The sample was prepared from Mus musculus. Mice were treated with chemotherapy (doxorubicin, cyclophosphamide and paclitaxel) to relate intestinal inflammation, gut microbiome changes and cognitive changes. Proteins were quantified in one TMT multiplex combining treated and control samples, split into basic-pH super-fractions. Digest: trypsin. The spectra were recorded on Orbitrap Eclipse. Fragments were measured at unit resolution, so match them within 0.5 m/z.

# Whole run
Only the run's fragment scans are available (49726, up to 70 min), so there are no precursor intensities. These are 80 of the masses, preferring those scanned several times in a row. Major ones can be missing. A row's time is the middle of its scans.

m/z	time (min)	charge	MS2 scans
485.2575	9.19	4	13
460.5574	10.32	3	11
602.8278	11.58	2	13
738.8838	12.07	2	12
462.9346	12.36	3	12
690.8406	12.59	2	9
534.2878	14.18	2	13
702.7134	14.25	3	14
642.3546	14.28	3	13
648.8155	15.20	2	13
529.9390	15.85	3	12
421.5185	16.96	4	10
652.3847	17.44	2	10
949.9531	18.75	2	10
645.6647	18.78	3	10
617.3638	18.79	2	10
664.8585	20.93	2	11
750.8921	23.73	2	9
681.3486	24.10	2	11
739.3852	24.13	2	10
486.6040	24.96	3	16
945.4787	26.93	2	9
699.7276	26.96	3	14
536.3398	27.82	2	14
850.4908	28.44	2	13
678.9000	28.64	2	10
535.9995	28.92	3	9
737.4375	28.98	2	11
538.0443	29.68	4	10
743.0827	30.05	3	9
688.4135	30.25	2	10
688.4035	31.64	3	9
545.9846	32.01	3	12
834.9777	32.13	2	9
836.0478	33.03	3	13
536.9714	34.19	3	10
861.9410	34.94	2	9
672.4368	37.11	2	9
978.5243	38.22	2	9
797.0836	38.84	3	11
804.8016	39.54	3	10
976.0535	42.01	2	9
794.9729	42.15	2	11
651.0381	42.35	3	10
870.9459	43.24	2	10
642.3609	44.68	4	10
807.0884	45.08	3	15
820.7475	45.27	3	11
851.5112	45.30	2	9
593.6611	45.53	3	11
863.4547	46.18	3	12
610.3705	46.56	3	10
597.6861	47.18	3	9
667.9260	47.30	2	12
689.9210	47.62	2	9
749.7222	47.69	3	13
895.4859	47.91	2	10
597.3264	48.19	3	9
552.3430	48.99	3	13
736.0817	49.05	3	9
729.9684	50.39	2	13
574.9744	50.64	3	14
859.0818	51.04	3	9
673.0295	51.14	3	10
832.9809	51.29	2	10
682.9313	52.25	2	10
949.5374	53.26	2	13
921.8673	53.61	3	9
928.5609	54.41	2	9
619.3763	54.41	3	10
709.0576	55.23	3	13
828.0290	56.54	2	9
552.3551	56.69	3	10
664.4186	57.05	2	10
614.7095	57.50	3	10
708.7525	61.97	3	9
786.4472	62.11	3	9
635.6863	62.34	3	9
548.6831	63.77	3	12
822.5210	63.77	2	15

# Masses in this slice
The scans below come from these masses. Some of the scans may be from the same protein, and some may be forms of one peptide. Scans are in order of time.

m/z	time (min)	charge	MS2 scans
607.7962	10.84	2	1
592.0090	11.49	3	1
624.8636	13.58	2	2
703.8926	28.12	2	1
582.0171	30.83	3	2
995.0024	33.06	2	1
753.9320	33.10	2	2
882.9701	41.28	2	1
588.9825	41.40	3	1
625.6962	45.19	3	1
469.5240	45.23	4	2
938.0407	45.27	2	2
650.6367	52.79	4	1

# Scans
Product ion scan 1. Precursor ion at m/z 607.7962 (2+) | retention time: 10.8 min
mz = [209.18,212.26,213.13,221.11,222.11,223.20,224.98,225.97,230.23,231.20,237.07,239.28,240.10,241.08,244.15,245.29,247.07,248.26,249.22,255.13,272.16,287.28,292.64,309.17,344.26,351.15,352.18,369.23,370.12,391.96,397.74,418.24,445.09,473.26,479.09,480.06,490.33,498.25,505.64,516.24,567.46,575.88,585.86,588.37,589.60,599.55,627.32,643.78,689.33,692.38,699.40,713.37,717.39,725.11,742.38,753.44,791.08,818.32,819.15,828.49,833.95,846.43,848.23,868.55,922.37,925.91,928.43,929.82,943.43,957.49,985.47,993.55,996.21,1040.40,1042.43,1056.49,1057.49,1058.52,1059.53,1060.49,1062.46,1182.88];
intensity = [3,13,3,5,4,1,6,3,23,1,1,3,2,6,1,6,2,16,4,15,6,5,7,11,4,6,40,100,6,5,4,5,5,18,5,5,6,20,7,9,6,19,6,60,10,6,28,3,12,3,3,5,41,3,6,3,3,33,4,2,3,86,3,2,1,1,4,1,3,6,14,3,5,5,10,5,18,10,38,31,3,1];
Fragment matches: 272.16 = y2; 369.23 = y3; 498.25 = y4; 627.32 = y5; 742.38 = y6; 928.43 = y8; 287.28 = b1; 344.26 = b2; 473.26 = b3; 588.37 = b4; 717.39 = b5; 846.43 = b6; 943.43 = b7; 1040.40 = b8; 255.13 = y2-NH3; 351.15 = y3-H2O; 352.18 = y3-NH3; 699.40 = b5-H2O; 689.33 = a5; 370.12 = y3 isotope
Suggested sequence: [TMT6plex]-GGEDEEPPR
Estimated confidence: firm
Close rivals: none found

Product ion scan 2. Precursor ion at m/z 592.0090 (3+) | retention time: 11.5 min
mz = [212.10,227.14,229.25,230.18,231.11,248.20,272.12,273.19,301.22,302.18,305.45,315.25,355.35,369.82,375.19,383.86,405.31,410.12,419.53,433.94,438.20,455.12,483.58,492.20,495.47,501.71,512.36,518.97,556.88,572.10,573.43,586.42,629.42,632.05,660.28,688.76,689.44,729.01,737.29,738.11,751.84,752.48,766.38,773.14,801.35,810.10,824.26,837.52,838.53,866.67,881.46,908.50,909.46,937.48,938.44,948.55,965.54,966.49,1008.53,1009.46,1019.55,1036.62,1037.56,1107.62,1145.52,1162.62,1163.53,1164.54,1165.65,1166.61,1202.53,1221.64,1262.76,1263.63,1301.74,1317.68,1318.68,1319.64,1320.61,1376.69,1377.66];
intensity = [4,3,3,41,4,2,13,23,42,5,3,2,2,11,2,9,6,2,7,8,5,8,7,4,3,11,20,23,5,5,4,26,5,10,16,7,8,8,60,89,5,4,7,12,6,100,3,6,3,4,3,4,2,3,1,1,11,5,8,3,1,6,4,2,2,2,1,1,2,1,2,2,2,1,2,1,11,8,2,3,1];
Fragment matches: 272.12 = y2; 629.42 = y3; 766.38 = y4; 383.86 = y4²⁺; 837.52 = y5; 908.50 = y6; 965.54 = y7; 1036.62 = y8; 518.97 = y8²⁺; 1165.65 = y9; 1262.76 = y10; 632.05 = y10²⁺; 660.28 = y11²⁺; 1376.69 = y12; 688.76 = y12²⁺; 737.29 = y13²⁺; 301.22 = b1; 512.36 = b4; 369.82 = b6²⁺; 405.31 = b7²⁺; 937.48 = b9; 1008.53 = b10; 1145.52 = b11; 573.43 = b11²⁺; 751.84 = b12²⁺; 501.71 = b12³⁺; 273.19 = a1; 838.53 = y5 isotope; 909.46 = y6 isotope; 938.44 = b9 isotope; 966.49 = y7 isotope; 1009.46 = b10 isotope; 1037.56 = y8 isotope; 1166.61 = y9 isotope; 1263.63 = y10 isotope; 1377.66 = y12 isotope
Suggested sequence: [TMT6plex]-APGGPEAGAAHK[TMT6plex]PR
Estimated confidence: firm
Close rivals: none found

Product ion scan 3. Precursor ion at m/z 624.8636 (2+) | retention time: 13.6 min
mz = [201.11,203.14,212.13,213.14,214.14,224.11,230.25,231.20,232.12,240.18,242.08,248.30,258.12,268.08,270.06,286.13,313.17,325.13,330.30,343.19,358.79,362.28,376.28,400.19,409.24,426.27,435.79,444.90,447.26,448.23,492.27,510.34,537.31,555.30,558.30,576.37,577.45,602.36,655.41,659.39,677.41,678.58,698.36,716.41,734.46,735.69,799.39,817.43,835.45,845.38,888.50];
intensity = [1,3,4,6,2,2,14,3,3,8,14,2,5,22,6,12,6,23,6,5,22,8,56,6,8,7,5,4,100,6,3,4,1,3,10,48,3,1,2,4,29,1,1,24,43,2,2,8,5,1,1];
Fragment matches: nothing assigned
Suggested sequence: unassigned

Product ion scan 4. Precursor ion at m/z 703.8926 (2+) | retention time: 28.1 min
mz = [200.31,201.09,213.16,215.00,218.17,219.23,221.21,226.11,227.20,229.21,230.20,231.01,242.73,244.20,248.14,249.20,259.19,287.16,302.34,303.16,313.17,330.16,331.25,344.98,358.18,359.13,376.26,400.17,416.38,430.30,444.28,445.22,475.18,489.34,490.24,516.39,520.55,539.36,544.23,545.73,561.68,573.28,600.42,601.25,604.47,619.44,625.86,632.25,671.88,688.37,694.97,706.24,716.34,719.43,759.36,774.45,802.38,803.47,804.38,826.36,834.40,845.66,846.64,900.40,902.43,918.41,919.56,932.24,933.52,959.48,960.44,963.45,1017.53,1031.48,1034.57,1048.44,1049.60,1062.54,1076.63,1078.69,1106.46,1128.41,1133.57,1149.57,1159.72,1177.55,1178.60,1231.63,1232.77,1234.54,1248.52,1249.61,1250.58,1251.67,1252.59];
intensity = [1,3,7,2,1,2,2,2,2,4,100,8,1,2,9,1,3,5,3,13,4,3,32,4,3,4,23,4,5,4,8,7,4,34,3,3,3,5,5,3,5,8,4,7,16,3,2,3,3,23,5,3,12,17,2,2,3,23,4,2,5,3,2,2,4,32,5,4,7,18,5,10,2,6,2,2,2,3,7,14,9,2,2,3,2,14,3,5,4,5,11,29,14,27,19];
Fragment matches: 376.26 = y1; 489.34 = y2; 604.47 = y3; 719.43 = y4; 834.40 = y5; 963.45 = y6; 1076.63 = y7; 331.25 = b1; 444.28 = b2; 573.28 = b3; 688.37 = b4; 803.47 = b5; 918.41 = b6; 1031.48 = b7; 900.40 = b6-H2O; 303.16 = a1; 416.38 = a2; 490.24 = y2 isotope; 804.38 = b5 isotope; 919.56 = b6 isotope
Suggested sequence: [TMT6plex]-TIEDDDLK[TMT6plex]
Estimated confidence: firm
Close rivals: none found

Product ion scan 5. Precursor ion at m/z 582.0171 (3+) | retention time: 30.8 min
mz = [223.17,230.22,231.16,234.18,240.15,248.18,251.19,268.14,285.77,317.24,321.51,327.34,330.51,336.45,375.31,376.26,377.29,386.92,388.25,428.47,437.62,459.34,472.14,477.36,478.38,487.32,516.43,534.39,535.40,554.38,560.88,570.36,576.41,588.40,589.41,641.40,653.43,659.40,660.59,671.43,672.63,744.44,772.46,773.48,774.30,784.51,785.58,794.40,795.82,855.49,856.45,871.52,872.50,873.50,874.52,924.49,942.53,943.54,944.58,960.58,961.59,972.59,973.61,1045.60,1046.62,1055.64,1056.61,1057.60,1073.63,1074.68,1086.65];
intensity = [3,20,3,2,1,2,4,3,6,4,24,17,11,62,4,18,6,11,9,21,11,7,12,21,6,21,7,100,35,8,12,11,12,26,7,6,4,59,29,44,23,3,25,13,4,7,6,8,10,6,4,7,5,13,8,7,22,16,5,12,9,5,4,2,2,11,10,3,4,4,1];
Fragment matches: 376.26 = y1; 477.36 = y2; 534.39 = y3; 671.43 = y4; 336.45 = y4²⁺; 784.51 = y5; 871.52 = y6; 972.59 = y7; 317.24 = b1; 388.25 = b2; 487.32 = b3; 588.40 = b4; 659.40 = b5; 772.46 = b6; 386.92 = b6²⁺; 873.50 = b7; 437.62 = b7²⁺; 960.58 = b8; 1073.63 = b9; 516.43 = y3-H2O; 653.43 = y4-H2O; 641.40 = b5-H2O; 855.49 = b7-H2O; 428.47 = b7-H2O²⁺; 942.53 = b8-H2O; 1055.64 = b9-H2O; 576.41 = p-H2O³⁺; 377.29 = y1 isotope; 478.38 = y2 isotope; 535.40 = y3 isotope; 589.41 = b4 isotope; 660.59 = b5 isotope; 672.63 = y4 isotope; 773.48 = b6 isotope; 856.45 = b7-H2O isotope; 872.50 = y6 isotope; 874.52 = b7 isotope; 943.54 = b8-H2O isotope; 961.59 = b8 isotope
Suggested sequence: [TMT6plex]-SAVTALTSLHGTK[TMT6plex]
Estimated confidence: firm
Close rivals: none found

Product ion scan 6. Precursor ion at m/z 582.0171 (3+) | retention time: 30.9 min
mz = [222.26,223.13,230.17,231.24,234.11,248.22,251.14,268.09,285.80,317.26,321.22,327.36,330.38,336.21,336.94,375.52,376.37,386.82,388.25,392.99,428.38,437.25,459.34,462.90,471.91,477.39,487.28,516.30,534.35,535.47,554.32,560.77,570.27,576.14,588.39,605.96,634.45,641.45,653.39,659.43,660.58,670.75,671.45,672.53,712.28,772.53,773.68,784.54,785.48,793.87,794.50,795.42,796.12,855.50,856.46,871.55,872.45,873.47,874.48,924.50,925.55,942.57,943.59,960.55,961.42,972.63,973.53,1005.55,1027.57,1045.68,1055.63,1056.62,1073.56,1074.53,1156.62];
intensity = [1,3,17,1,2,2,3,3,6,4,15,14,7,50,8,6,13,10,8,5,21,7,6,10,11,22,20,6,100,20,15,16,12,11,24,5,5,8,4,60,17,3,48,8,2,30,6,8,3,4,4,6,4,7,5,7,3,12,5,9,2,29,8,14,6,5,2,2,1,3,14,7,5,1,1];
The same precursor as scan 5 and at about the same time. Shared peaks include that scan's y1, y2, y3, y4, y4²⁺, y5, y6 and y7.
Fragment matches: 376.37 = y1; 477.39 = y2; 534.35 = y3; 671.45 = y4; 336.21 = y4²⁺; 784.54 = y5; 871.55 = y6; 972.63 = y7; 317.26 = b1; 388.25 = b2; 588.39 = b4; 659.43 = b5; 772.53 = b6; 386.82 = b6²⁺; 873.47 = b7; 960.55 = b8; 1073.56 = b9; 605.96 = b10²⁺; 634.45 = b11²⁺; 516.30 = y3-H2O; 653.39 = y4-H2O; 641.45 = b5-H2O; 428.38 = b7-H2O²⁺; 942.57 = b8-H2O; 471.91 = b8-H2O²⁺; 1055.63 = b9-H2O; 487.28 = b3 or y7²⁺; 576.14 = p-H2O³⁺; 535.47 = y3 isotope; 660.58 = b5 isotope; 672.53 = y4 isotope; 773.68 = b6 isotope; 785.48 = y5 isotope; 872.45 = y6 isotope; 874.48 = b7 isotope; 943.59 = b8-H2O isotope; 961.42 = b8 isotope; 973.53 = y7 isotope; 1056.62 = b9-H2O isotope; 1074.53 = b9 isotope
Suggested sequence: [TMT6plex]-SAVTALTSLHGTK[TMT6plex]
Estimated confidence: firm
Close rivals: none found

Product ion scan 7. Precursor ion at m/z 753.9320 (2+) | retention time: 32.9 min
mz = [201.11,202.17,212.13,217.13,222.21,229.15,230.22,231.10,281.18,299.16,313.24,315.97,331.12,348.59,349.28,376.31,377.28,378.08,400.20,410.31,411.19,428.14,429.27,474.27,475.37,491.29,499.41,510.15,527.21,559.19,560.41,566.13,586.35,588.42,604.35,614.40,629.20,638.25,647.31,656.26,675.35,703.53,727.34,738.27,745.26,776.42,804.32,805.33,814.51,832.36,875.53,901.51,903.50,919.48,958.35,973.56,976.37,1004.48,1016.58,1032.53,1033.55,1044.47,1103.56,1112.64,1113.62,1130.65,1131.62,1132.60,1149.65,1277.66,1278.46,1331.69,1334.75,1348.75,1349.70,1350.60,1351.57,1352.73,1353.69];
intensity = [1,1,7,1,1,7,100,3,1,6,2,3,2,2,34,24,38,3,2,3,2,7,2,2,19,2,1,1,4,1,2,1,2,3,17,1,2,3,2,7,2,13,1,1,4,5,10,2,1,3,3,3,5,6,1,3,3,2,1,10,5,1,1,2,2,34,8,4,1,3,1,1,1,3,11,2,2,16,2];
Fragment matches: 376.31 = y1; 475.37 = y2; 604.35 = y3; 703.53 = y4; 919.48 = y6; 1130.65 = y8; 377.28 = b1; 588.42 = b3; 675.35 = b4; 804.32 = b5; 903.50 = b6; 1032.53 = b7; 1131.62 = b8; 586.35 = y3-H2O; 901.51 = y6-H2O; 1112.64 = y8-H2O; 349.28 = a1; 776.42 = a5; 875.53 = a6; 805.33 = b5 isotope; 1132.60 = b8 isotope
Suggested sequence: [TMT6plex]-FPNSEVEVK[TMT6plex]
Estimated confidence: firm
Close rivals: none found

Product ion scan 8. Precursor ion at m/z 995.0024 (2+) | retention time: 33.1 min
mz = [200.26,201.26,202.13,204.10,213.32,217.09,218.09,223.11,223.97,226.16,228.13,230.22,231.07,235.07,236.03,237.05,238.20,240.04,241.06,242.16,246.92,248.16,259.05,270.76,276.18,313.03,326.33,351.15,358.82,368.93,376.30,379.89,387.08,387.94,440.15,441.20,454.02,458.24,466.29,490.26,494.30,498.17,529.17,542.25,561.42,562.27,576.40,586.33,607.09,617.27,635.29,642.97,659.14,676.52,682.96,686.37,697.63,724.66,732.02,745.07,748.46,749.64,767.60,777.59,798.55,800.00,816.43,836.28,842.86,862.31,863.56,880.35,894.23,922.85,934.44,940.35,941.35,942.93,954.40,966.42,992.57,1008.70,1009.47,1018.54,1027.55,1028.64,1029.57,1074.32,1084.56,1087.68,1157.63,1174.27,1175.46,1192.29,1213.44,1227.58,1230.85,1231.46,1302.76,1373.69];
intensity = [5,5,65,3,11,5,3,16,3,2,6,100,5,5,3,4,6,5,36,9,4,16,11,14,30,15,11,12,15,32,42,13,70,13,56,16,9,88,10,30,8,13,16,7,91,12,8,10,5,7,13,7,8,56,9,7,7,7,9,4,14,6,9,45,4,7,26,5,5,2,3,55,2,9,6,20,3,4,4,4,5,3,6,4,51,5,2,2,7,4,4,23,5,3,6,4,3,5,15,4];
Fragment matches: 376.30 = y1; 490.26 = y2; 880.35 = y5; 1302.76 = y8; 816.43 = b5; 748.46 = y4-H2O; 1018.54 = y6-H2O; 542.25 = b3-NH3; 749.64 = y4-H2O isotope
Suggested sequence: [TMT6plex]-NSQQEHRNM[Oxidation]ENK[TMT6plex]
Estimated confidence: good
Close rivals: none found

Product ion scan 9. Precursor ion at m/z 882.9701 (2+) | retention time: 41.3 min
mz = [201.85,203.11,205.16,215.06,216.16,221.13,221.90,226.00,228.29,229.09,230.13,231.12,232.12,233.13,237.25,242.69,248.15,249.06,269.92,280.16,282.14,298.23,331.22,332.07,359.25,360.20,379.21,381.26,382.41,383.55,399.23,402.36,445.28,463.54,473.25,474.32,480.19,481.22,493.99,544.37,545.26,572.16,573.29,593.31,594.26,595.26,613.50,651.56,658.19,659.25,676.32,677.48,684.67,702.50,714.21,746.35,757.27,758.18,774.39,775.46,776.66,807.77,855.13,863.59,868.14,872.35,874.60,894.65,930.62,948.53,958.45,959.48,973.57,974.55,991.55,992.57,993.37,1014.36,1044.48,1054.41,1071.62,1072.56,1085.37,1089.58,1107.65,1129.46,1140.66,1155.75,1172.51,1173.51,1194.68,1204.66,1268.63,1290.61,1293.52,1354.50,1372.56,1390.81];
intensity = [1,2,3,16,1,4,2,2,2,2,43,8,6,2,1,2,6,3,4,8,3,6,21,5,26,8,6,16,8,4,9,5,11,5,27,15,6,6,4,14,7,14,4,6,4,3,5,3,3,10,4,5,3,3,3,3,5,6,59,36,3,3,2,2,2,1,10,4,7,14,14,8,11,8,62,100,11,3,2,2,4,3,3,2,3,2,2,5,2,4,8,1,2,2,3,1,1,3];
Fragment matches: 232.12 = y2; 379.21 = y3; 480.19 = y4; 593.31 = y5; 991.55 = y9; 359.25 = b1; 473.25 = b2; 572.16 = b3; 659.25 = b4; 774.39 = b5; 958.45 = b7; 1071.62 = b8; 1172.51 = b9; 215.06 = y2-NH3; 676.32 = y6-H2O; 973.57 = y9-H2O; 757.27 = b5-NH3; 1268.63 = b10-NH3; 331.22 = a1; 445.28 = a2; 544.37 = a3; 746.35 = a5; 360.20 = b1 isotope; 573.29 = b3 isotope; 775.46 = b5 isotope; 959.48 = b7 isotope; 1072.56 = b8 isotope
Suggested sequence: [TMT6plex]-ENVSDPSLTITFGR
Estimated confidence: firm
Close rivals: none found

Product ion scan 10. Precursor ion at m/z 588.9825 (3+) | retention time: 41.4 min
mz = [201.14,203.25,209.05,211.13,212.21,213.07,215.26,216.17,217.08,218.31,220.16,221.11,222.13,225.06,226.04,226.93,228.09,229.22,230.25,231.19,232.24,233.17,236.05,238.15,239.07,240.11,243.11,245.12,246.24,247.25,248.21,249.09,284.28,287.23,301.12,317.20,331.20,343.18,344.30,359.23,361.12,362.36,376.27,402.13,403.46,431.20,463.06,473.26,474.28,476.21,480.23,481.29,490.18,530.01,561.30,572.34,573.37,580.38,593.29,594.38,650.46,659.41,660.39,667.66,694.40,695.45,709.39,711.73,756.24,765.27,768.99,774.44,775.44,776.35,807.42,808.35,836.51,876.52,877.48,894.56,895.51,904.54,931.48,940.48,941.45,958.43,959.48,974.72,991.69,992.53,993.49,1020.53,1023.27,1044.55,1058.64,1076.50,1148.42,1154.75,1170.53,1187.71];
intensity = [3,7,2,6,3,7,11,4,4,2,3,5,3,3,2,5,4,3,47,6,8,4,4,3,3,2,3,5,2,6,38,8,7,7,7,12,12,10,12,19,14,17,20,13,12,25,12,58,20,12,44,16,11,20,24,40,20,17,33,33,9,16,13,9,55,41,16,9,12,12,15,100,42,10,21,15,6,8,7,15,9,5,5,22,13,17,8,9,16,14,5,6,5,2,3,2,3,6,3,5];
The same neutral mass as scan 9, in a different charge state and at about the same time. Recurring here: scan 9's b3, b4, b5, b7, y2, y4, y5 and y9.
Fragment matches: 232.24 = y2; 480.23 = y4; 593.29 = y5; 694.40 = y6; 807.42 = y7; 894.56 = y8; 991.69 = y9; 359.23 = b1; 473.26 = b2; 572.34 = b3; 659.41 = b4; 774.44 = b5; 958.43 = b7; 876.52 = y8-H2O; 940.48 = b7-H2O; 331.20 = a1; 474.28 = b2 isotope; 481.29 = y4 isotope; 775.44 = b5 isotope; 895.51 = y8 isotope; 941.45 = b7-H2O isotope; 959.48 = b7 isotope
Suggested sequence: [TMT6plex]-ENVSDPSLTITFGR
Estimated confidence: firm
Close rivals: none found

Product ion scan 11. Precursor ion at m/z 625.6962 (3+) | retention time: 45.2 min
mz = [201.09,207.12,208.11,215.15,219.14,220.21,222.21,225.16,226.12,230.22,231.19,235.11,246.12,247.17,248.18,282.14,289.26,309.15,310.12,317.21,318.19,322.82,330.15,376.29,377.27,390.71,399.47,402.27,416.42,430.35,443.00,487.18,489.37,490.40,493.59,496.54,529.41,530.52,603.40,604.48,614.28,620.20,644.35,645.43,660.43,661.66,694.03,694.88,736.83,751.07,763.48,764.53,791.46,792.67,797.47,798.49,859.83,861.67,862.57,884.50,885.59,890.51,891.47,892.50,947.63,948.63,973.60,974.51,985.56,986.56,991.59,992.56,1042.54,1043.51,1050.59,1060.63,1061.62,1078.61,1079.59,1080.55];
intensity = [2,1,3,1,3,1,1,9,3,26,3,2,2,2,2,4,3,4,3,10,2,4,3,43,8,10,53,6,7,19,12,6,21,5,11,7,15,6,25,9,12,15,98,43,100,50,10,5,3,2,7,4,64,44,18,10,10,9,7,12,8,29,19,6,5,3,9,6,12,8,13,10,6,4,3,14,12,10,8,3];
Fragment matches: 376.29 = y1; 489.37 = y2; 603.40 = y3; 660.43 = y4; 797.47 = y5; 399.47 = y5²⁺; 884.50 = y6; 443.00 = y6²⁺; 985.56 = y7; 493.59 = y7²⁺; 317.21 = b1; 430.35 = b2; 529.41 = b3; 644.35 = b4; 791.46 = b5; 890.51 = b6; 991.59 = b7; 496.54 = b7²⁺; 1078.61 = b8; 694.03 = b11²⁺; 973.60 = b7-H2O; 1060.63 = b8-H2O; 289.26 = a1; 402.27 = a2; 763.48 = a5; 377.27 = y1 isotope; 490.40 = y2 isotope; 530.52 = b3 isotope; 604.48 = y3 isotope; 645.43 = b4 isotope; 798.49 = y5 isotope; 885.59 = y6 isotope; 891.47 = b6 isotope; 974.51 = b7-H2O isotope; 986.56 = y7 isotope; 992.56 = b7 isotope; 1061.62 = b8-H2O isotope; 1079.59 = b8 isotope
Suggested sequence: [TMT6plex]-SIVDFVTSHGNIK[TMT6plex]
Estimated confidence: firm
Close rivals: none found

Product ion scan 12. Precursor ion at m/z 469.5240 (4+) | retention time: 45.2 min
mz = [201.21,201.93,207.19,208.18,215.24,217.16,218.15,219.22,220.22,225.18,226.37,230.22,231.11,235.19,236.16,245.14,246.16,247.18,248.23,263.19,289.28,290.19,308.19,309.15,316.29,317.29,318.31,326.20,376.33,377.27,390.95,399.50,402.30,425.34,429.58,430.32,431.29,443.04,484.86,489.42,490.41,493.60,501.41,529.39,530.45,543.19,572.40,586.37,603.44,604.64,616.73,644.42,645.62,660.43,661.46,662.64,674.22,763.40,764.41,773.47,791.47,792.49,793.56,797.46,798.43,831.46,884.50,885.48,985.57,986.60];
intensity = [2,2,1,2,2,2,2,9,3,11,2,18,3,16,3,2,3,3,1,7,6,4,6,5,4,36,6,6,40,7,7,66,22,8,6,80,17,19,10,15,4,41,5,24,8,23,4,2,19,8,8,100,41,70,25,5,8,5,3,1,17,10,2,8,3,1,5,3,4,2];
Same neutral mass as scan 11, in a different charge state and at about the same time. Recurring here: that scan's y3, y4, y5, y5²⁺, y6, y6²⁺, y7 and y7²⁺.
Fragment matches: 376.33 = y1; 489.42 = y2; 603.44 = y3; 660.43 = y4; 797.46 = y5; 399.50 = y5²⁺; 884.50 = y6; 443.04 = y6²⁺; 985.57 = y7; 493.60 = y7²⁺; 543.19 = y8²⁺; 317.29 = b1; 430.32 = b2; 529.39 = b3; 644.42 = b4; 791.47 = b5; 586.37 = y3-NH3; 289.28 = a1; 402.30 = a2; 501.41 = a3; 377.27 = y1 isotope; 431.29 = b2 isotope; 490.41 = y2 isotope; 530.45 = b3 isotope; 604.64 = y3 isotope; 661.46 = y4 isotope; 792.49 = b5 isotope; 798.43 = y5 isotope; 885.48 = y6 isotope; 986.60 = y7 isotope
Suggested sequence: [TMT6plex]-SIVDFVTSHGNIK[TMT6plex]
Estimated confidence: firm
Close rivals: none found

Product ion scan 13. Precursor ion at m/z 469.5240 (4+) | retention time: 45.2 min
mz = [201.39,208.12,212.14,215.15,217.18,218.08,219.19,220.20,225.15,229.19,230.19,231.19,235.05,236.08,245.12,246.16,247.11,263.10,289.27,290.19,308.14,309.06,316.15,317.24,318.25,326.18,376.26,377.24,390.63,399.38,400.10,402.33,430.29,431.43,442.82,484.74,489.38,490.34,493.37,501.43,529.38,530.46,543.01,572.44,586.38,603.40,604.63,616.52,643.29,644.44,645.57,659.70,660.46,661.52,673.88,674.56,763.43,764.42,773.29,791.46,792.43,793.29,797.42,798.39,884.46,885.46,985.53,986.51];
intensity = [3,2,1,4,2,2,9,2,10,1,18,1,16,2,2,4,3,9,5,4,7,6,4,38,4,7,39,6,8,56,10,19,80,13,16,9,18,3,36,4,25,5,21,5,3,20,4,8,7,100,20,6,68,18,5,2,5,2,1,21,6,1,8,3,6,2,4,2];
Same precursor as scan 12 and at about the same time. Shared peaks include that scan's y4, y5, y5²⁺, y6, y6²⁺, y7, y7²⁺ and y8²⁺.
Fragment matches: 376.26 = y1; 489.38 = y2; 603.40 = y3; 660.46 = y4; 797.42 = y5; 399.38 = y5²⁺; 884.46 = y6; 442.82 = y6²⁺; 985.53 = y7; 493.37 = y7²⁺; 543.01 = y8²⁺; 616.52 = y9²⁺; 673.88 = y10²⁺; 317.24 = b1; 430.29 = b2; 529.38 = b3; 644.44 = b4; 791.46 = b5; 586.38 = y3-NH3; 289.27 = a1; 402.33 = a2; 501.43 = a3; 763.43 = a5; 377.24 = y1 isotope; 431.43 = b2 isotope; 490.34 = y2 isotope; 530.46 = b3 isotope; 645.57 = b4 isotope; 661.52 = y4 isotope; 792.43 = b5 isotope; 798.39 = y5 isotope; 885.46 = y6 isotope; 986.51 = y7 isotope
Suggested sequence: [TMT6plex]-SIVDFVTSHGNIK[TMT6plex]
Estimated confidence: firm
Close rivals: none found

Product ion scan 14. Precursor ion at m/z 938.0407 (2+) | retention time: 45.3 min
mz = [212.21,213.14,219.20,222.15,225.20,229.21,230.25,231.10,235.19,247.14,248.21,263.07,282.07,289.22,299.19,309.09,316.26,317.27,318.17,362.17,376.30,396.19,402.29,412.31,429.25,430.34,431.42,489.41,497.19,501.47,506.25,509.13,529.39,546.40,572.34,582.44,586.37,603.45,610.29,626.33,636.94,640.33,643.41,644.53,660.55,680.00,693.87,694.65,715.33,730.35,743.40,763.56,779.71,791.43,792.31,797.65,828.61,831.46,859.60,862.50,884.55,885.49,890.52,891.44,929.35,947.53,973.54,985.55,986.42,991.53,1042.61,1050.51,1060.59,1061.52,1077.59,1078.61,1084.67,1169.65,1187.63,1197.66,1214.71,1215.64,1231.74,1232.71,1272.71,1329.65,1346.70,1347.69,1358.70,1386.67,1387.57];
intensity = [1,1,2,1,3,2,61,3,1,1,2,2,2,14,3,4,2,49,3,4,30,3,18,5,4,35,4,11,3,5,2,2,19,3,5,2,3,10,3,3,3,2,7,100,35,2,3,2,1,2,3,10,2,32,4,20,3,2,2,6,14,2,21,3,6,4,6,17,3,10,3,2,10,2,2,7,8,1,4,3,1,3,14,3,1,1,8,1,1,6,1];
Same neutral mass as scan 12, at another charge and at about the same time. Shared peaks include scan 12's b5, y1, y2, y3, y4, y5, y6 and y7.
Fragment matches: 376.30 = y1; 489.41 = y2; 603.45 = y3; 660.55 = y4; 797.65 = y5; 884.55 = y6; 985.55 = y7; 1084.67 = y8; 1231.74 = y9; 1346.70 = y10; 317.27 = b1; 430.34 = b2; 529.39 = b3; 644.53 = b4; 791.43 = b5; 890.52 = b6; 991.53 = b7; 1078.61 = b8; 1215.64 = b9; 1272.71 = b10; 1386.67 = b11; 586.37 = y3-NH3; 643.41 = y4-NH3; 412.31 = b2-H2O; 626.33 = b4-H2O; 973.54 = b7-H2O; 1060.59 = b8-H2O; 1197.66 = b9-H2O; 289.22 = a1; 402.29 = a2; 501.47 = a3; 763.56 = a5; 431.42 = b2 isotope; 792.31 = b5 isotope; 885.49 = y6 isotope; 891.44 = b6 isotope; 986.42 = y7 isotope; 1061.52 = b8-H2O isotope; 1232.71 = y9 isotope; 1347.69 = y10 isotope; 1387.57 = b11 isotope
Suggested sequence: [TMT6plex]-SIVDFVTSHGNIK[TMT6plex]
Estimated confidence: firm
Close rivals: none found

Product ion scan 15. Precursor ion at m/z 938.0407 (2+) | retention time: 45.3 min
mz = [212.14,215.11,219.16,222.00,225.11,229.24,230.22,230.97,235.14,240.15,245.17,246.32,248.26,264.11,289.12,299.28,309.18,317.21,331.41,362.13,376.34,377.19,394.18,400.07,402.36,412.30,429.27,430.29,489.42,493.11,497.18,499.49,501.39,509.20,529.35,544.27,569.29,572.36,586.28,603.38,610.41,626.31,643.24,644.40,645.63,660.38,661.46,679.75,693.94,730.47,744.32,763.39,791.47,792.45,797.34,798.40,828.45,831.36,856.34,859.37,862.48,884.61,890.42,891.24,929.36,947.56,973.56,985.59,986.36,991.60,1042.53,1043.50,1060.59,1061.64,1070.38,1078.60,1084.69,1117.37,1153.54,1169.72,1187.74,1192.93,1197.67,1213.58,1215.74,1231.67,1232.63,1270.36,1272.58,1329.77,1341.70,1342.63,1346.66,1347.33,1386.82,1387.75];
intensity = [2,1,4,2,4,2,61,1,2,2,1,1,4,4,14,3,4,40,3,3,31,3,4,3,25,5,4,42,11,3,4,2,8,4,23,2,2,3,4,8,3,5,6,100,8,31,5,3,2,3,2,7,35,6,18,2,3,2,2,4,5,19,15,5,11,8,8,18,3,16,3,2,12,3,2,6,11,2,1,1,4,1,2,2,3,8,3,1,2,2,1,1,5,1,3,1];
The same precursor as scan 14 and at about the same time. Recurring here: scan 14's y3, y4, y5, y6, y7, y8, y9 and y10.
Fragment matches: 376.34 = y1; 489.42 = y2; 603.38 = y3; 660.38 = y4; 797.34 = y5; 884.61 = y6; 985.59 = y7; 1084.69 = y8; 1231.67 = y9; 1346.66 = y10; 317.21 = b1; 430.29 = b2; 529.35 = b3; 644.40 = b4; 791.47 = b5; 890.42 = b6; 991.60 = b7; 1078.60 = b8; 1215.74 = b9; 1386.82 = b11; 412.30 = b2-H2O; 626.31 = b4-H2O; 973.56 = b7-H2O; 1060.59 = b8-H2O; 1197.67 = b9-H2O; 289.12 = a1; 402.36 = a2; 501.39 = a3; 763.39 = a5; 929.36 = p-H2O²⁺; 377.19 = y1 isotope; 661.46 = y4 isotope; 792.45 = b5 isotope; 798.40 = y5 isotope; 891.24 = b6 isotope; 1061.64 = b8-H2O isotope; 1232.63 = y9 isotope; 1387.75 = b11 isotope
Suggested sequence: [TMT6plex]-SIVDFVTSHGNIK[TMT6plex]
Estimated confidence: firm
Close rivals: none found

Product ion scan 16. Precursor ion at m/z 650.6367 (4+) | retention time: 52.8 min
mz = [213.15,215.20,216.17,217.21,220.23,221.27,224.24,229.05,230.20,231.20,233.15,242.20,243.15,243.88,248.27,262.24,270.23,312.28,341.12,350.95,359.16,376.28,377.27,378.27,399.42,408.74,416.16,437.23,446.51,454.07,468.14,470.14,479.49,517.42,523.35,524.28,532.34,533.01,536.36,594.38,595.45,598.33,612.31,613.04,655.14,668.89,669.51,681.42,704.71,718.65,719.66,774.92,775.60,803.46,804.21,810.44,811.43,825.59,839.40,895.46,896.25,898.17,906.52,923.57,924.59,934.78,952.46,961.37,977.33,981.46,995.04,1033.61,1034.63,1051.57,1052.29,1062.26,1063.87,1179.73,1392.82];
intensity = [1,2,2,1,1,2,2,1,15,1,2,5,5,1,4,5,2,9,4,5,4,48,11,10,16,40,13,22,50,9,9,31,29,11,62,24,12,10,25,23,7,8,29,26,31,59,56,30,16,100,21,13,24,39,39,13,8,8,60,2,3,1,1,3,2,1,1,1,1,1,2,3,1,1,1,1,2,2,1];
Fragment matches: 376.28 = y1; 523.35 = y2; 262.24 = y2²⁺; 594.38 = y3; 681.42 = y4; 341.12 = y4²⁺; 810.44 = y5; 923.57 = y6; 1051.57 = y8; 350.95 = b2²⁺; 399.42 = b3²⁺; 468.14 = b4²⁺; 532.34 = b5²⁺; 612.31 = b6²⁺; 668.89 = b7²⁺; 718.65 = b8²⁺; 479.49 = b8³⁺; 774.92 = b9²⁺; 803.46 = b10²⁺; 536.36 = b10³⁺; 839.40 = b11²⁺; 359.16 = y1-NH3; 1033.61 = y8-H2O; 517.42 = y8-H2O²⁺ or b9³⁺; 377.27 = y1 isotope; 524.28 = y2 isotope; 595.45 = y3 isotope; 811.43 = y5 isotope; 924.59 = y6 isotope; 1034.63 = y8-H2O isotope
Suggested sequence: [TMT6plex]-K[TMT6plex]IPHEC[Carbamidomethyl]LVIGALESAFK[TMT6plex]
Estimated confidence: firm
Close rivals: none found

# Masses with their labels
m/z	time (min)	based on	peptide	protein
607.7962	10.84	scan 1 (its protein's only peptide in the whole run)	[TMT6plex]-GGEDEEPPR	Pus1 (rests on one peptide)
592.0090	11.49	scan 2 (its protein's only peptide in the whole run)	[TMT6plex]-APGGPEAGAAHK[TMT6plex]PR	RIKEN cDNA 2200002D01 gene (Q9D809) (rests on one peptide)
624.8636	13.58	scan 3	unknown	-
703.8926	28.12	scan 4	[TMT6plex]-TIEDDDLK[TMT6plex]	Ppm1h
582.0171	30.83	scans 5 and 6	[TMT6plex]-SAVTALTSLHGTK[TMT6plex]	Cpa1
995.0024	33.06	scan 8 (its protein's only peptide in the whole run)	[TMT6plex]-NSQQEHRNM[Oxidation]ENK[TMT6plex]	Cep290 (rests on one peptide)
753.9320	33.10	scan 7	[TMT6plex]-FPNSEVEVK[TMT6plex]	Cpa1
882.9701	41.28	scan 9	[TMT6plex]-ENVSDPSLTITFGR	Lamp1
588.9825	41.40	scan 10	[TMT6plex]-ENVSDPSLTITFGR	Lamp1
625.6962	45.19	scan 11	[TMT6plex]-SIVDFVTSHGNIK[TMT6plex]	Cpa1
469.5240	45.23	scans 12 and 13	[TMT6plex]-SIVDFVTSHGNIK[TMT6plex]	Cpa1
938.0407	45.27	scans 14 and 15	[TMT6plex]-SIVDFVTSHGNIK[TMT6plex]	Cpa1
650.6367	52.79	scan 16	[TMT6plex]-K[TMT6plex]IPHEC[Carbamidomethyl]LVIGALESAFK[TMT6plex]	Ppm1h

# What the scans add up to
- Scans 4 and 16: 2 peptides of Protein phosphatase 1H (Ppm1h, Q3UYC0). These scans cover residues 233-249 and 361-368 of its 513 residues.
- Scans 5, 6, 7, 11, 12, 13, 14 and 15: 3 peptides of Carboxypeptidase A1 (Cpa1, Q7TPZ8). These scans cover residues 279-300 and 335-347 of its 419 residues.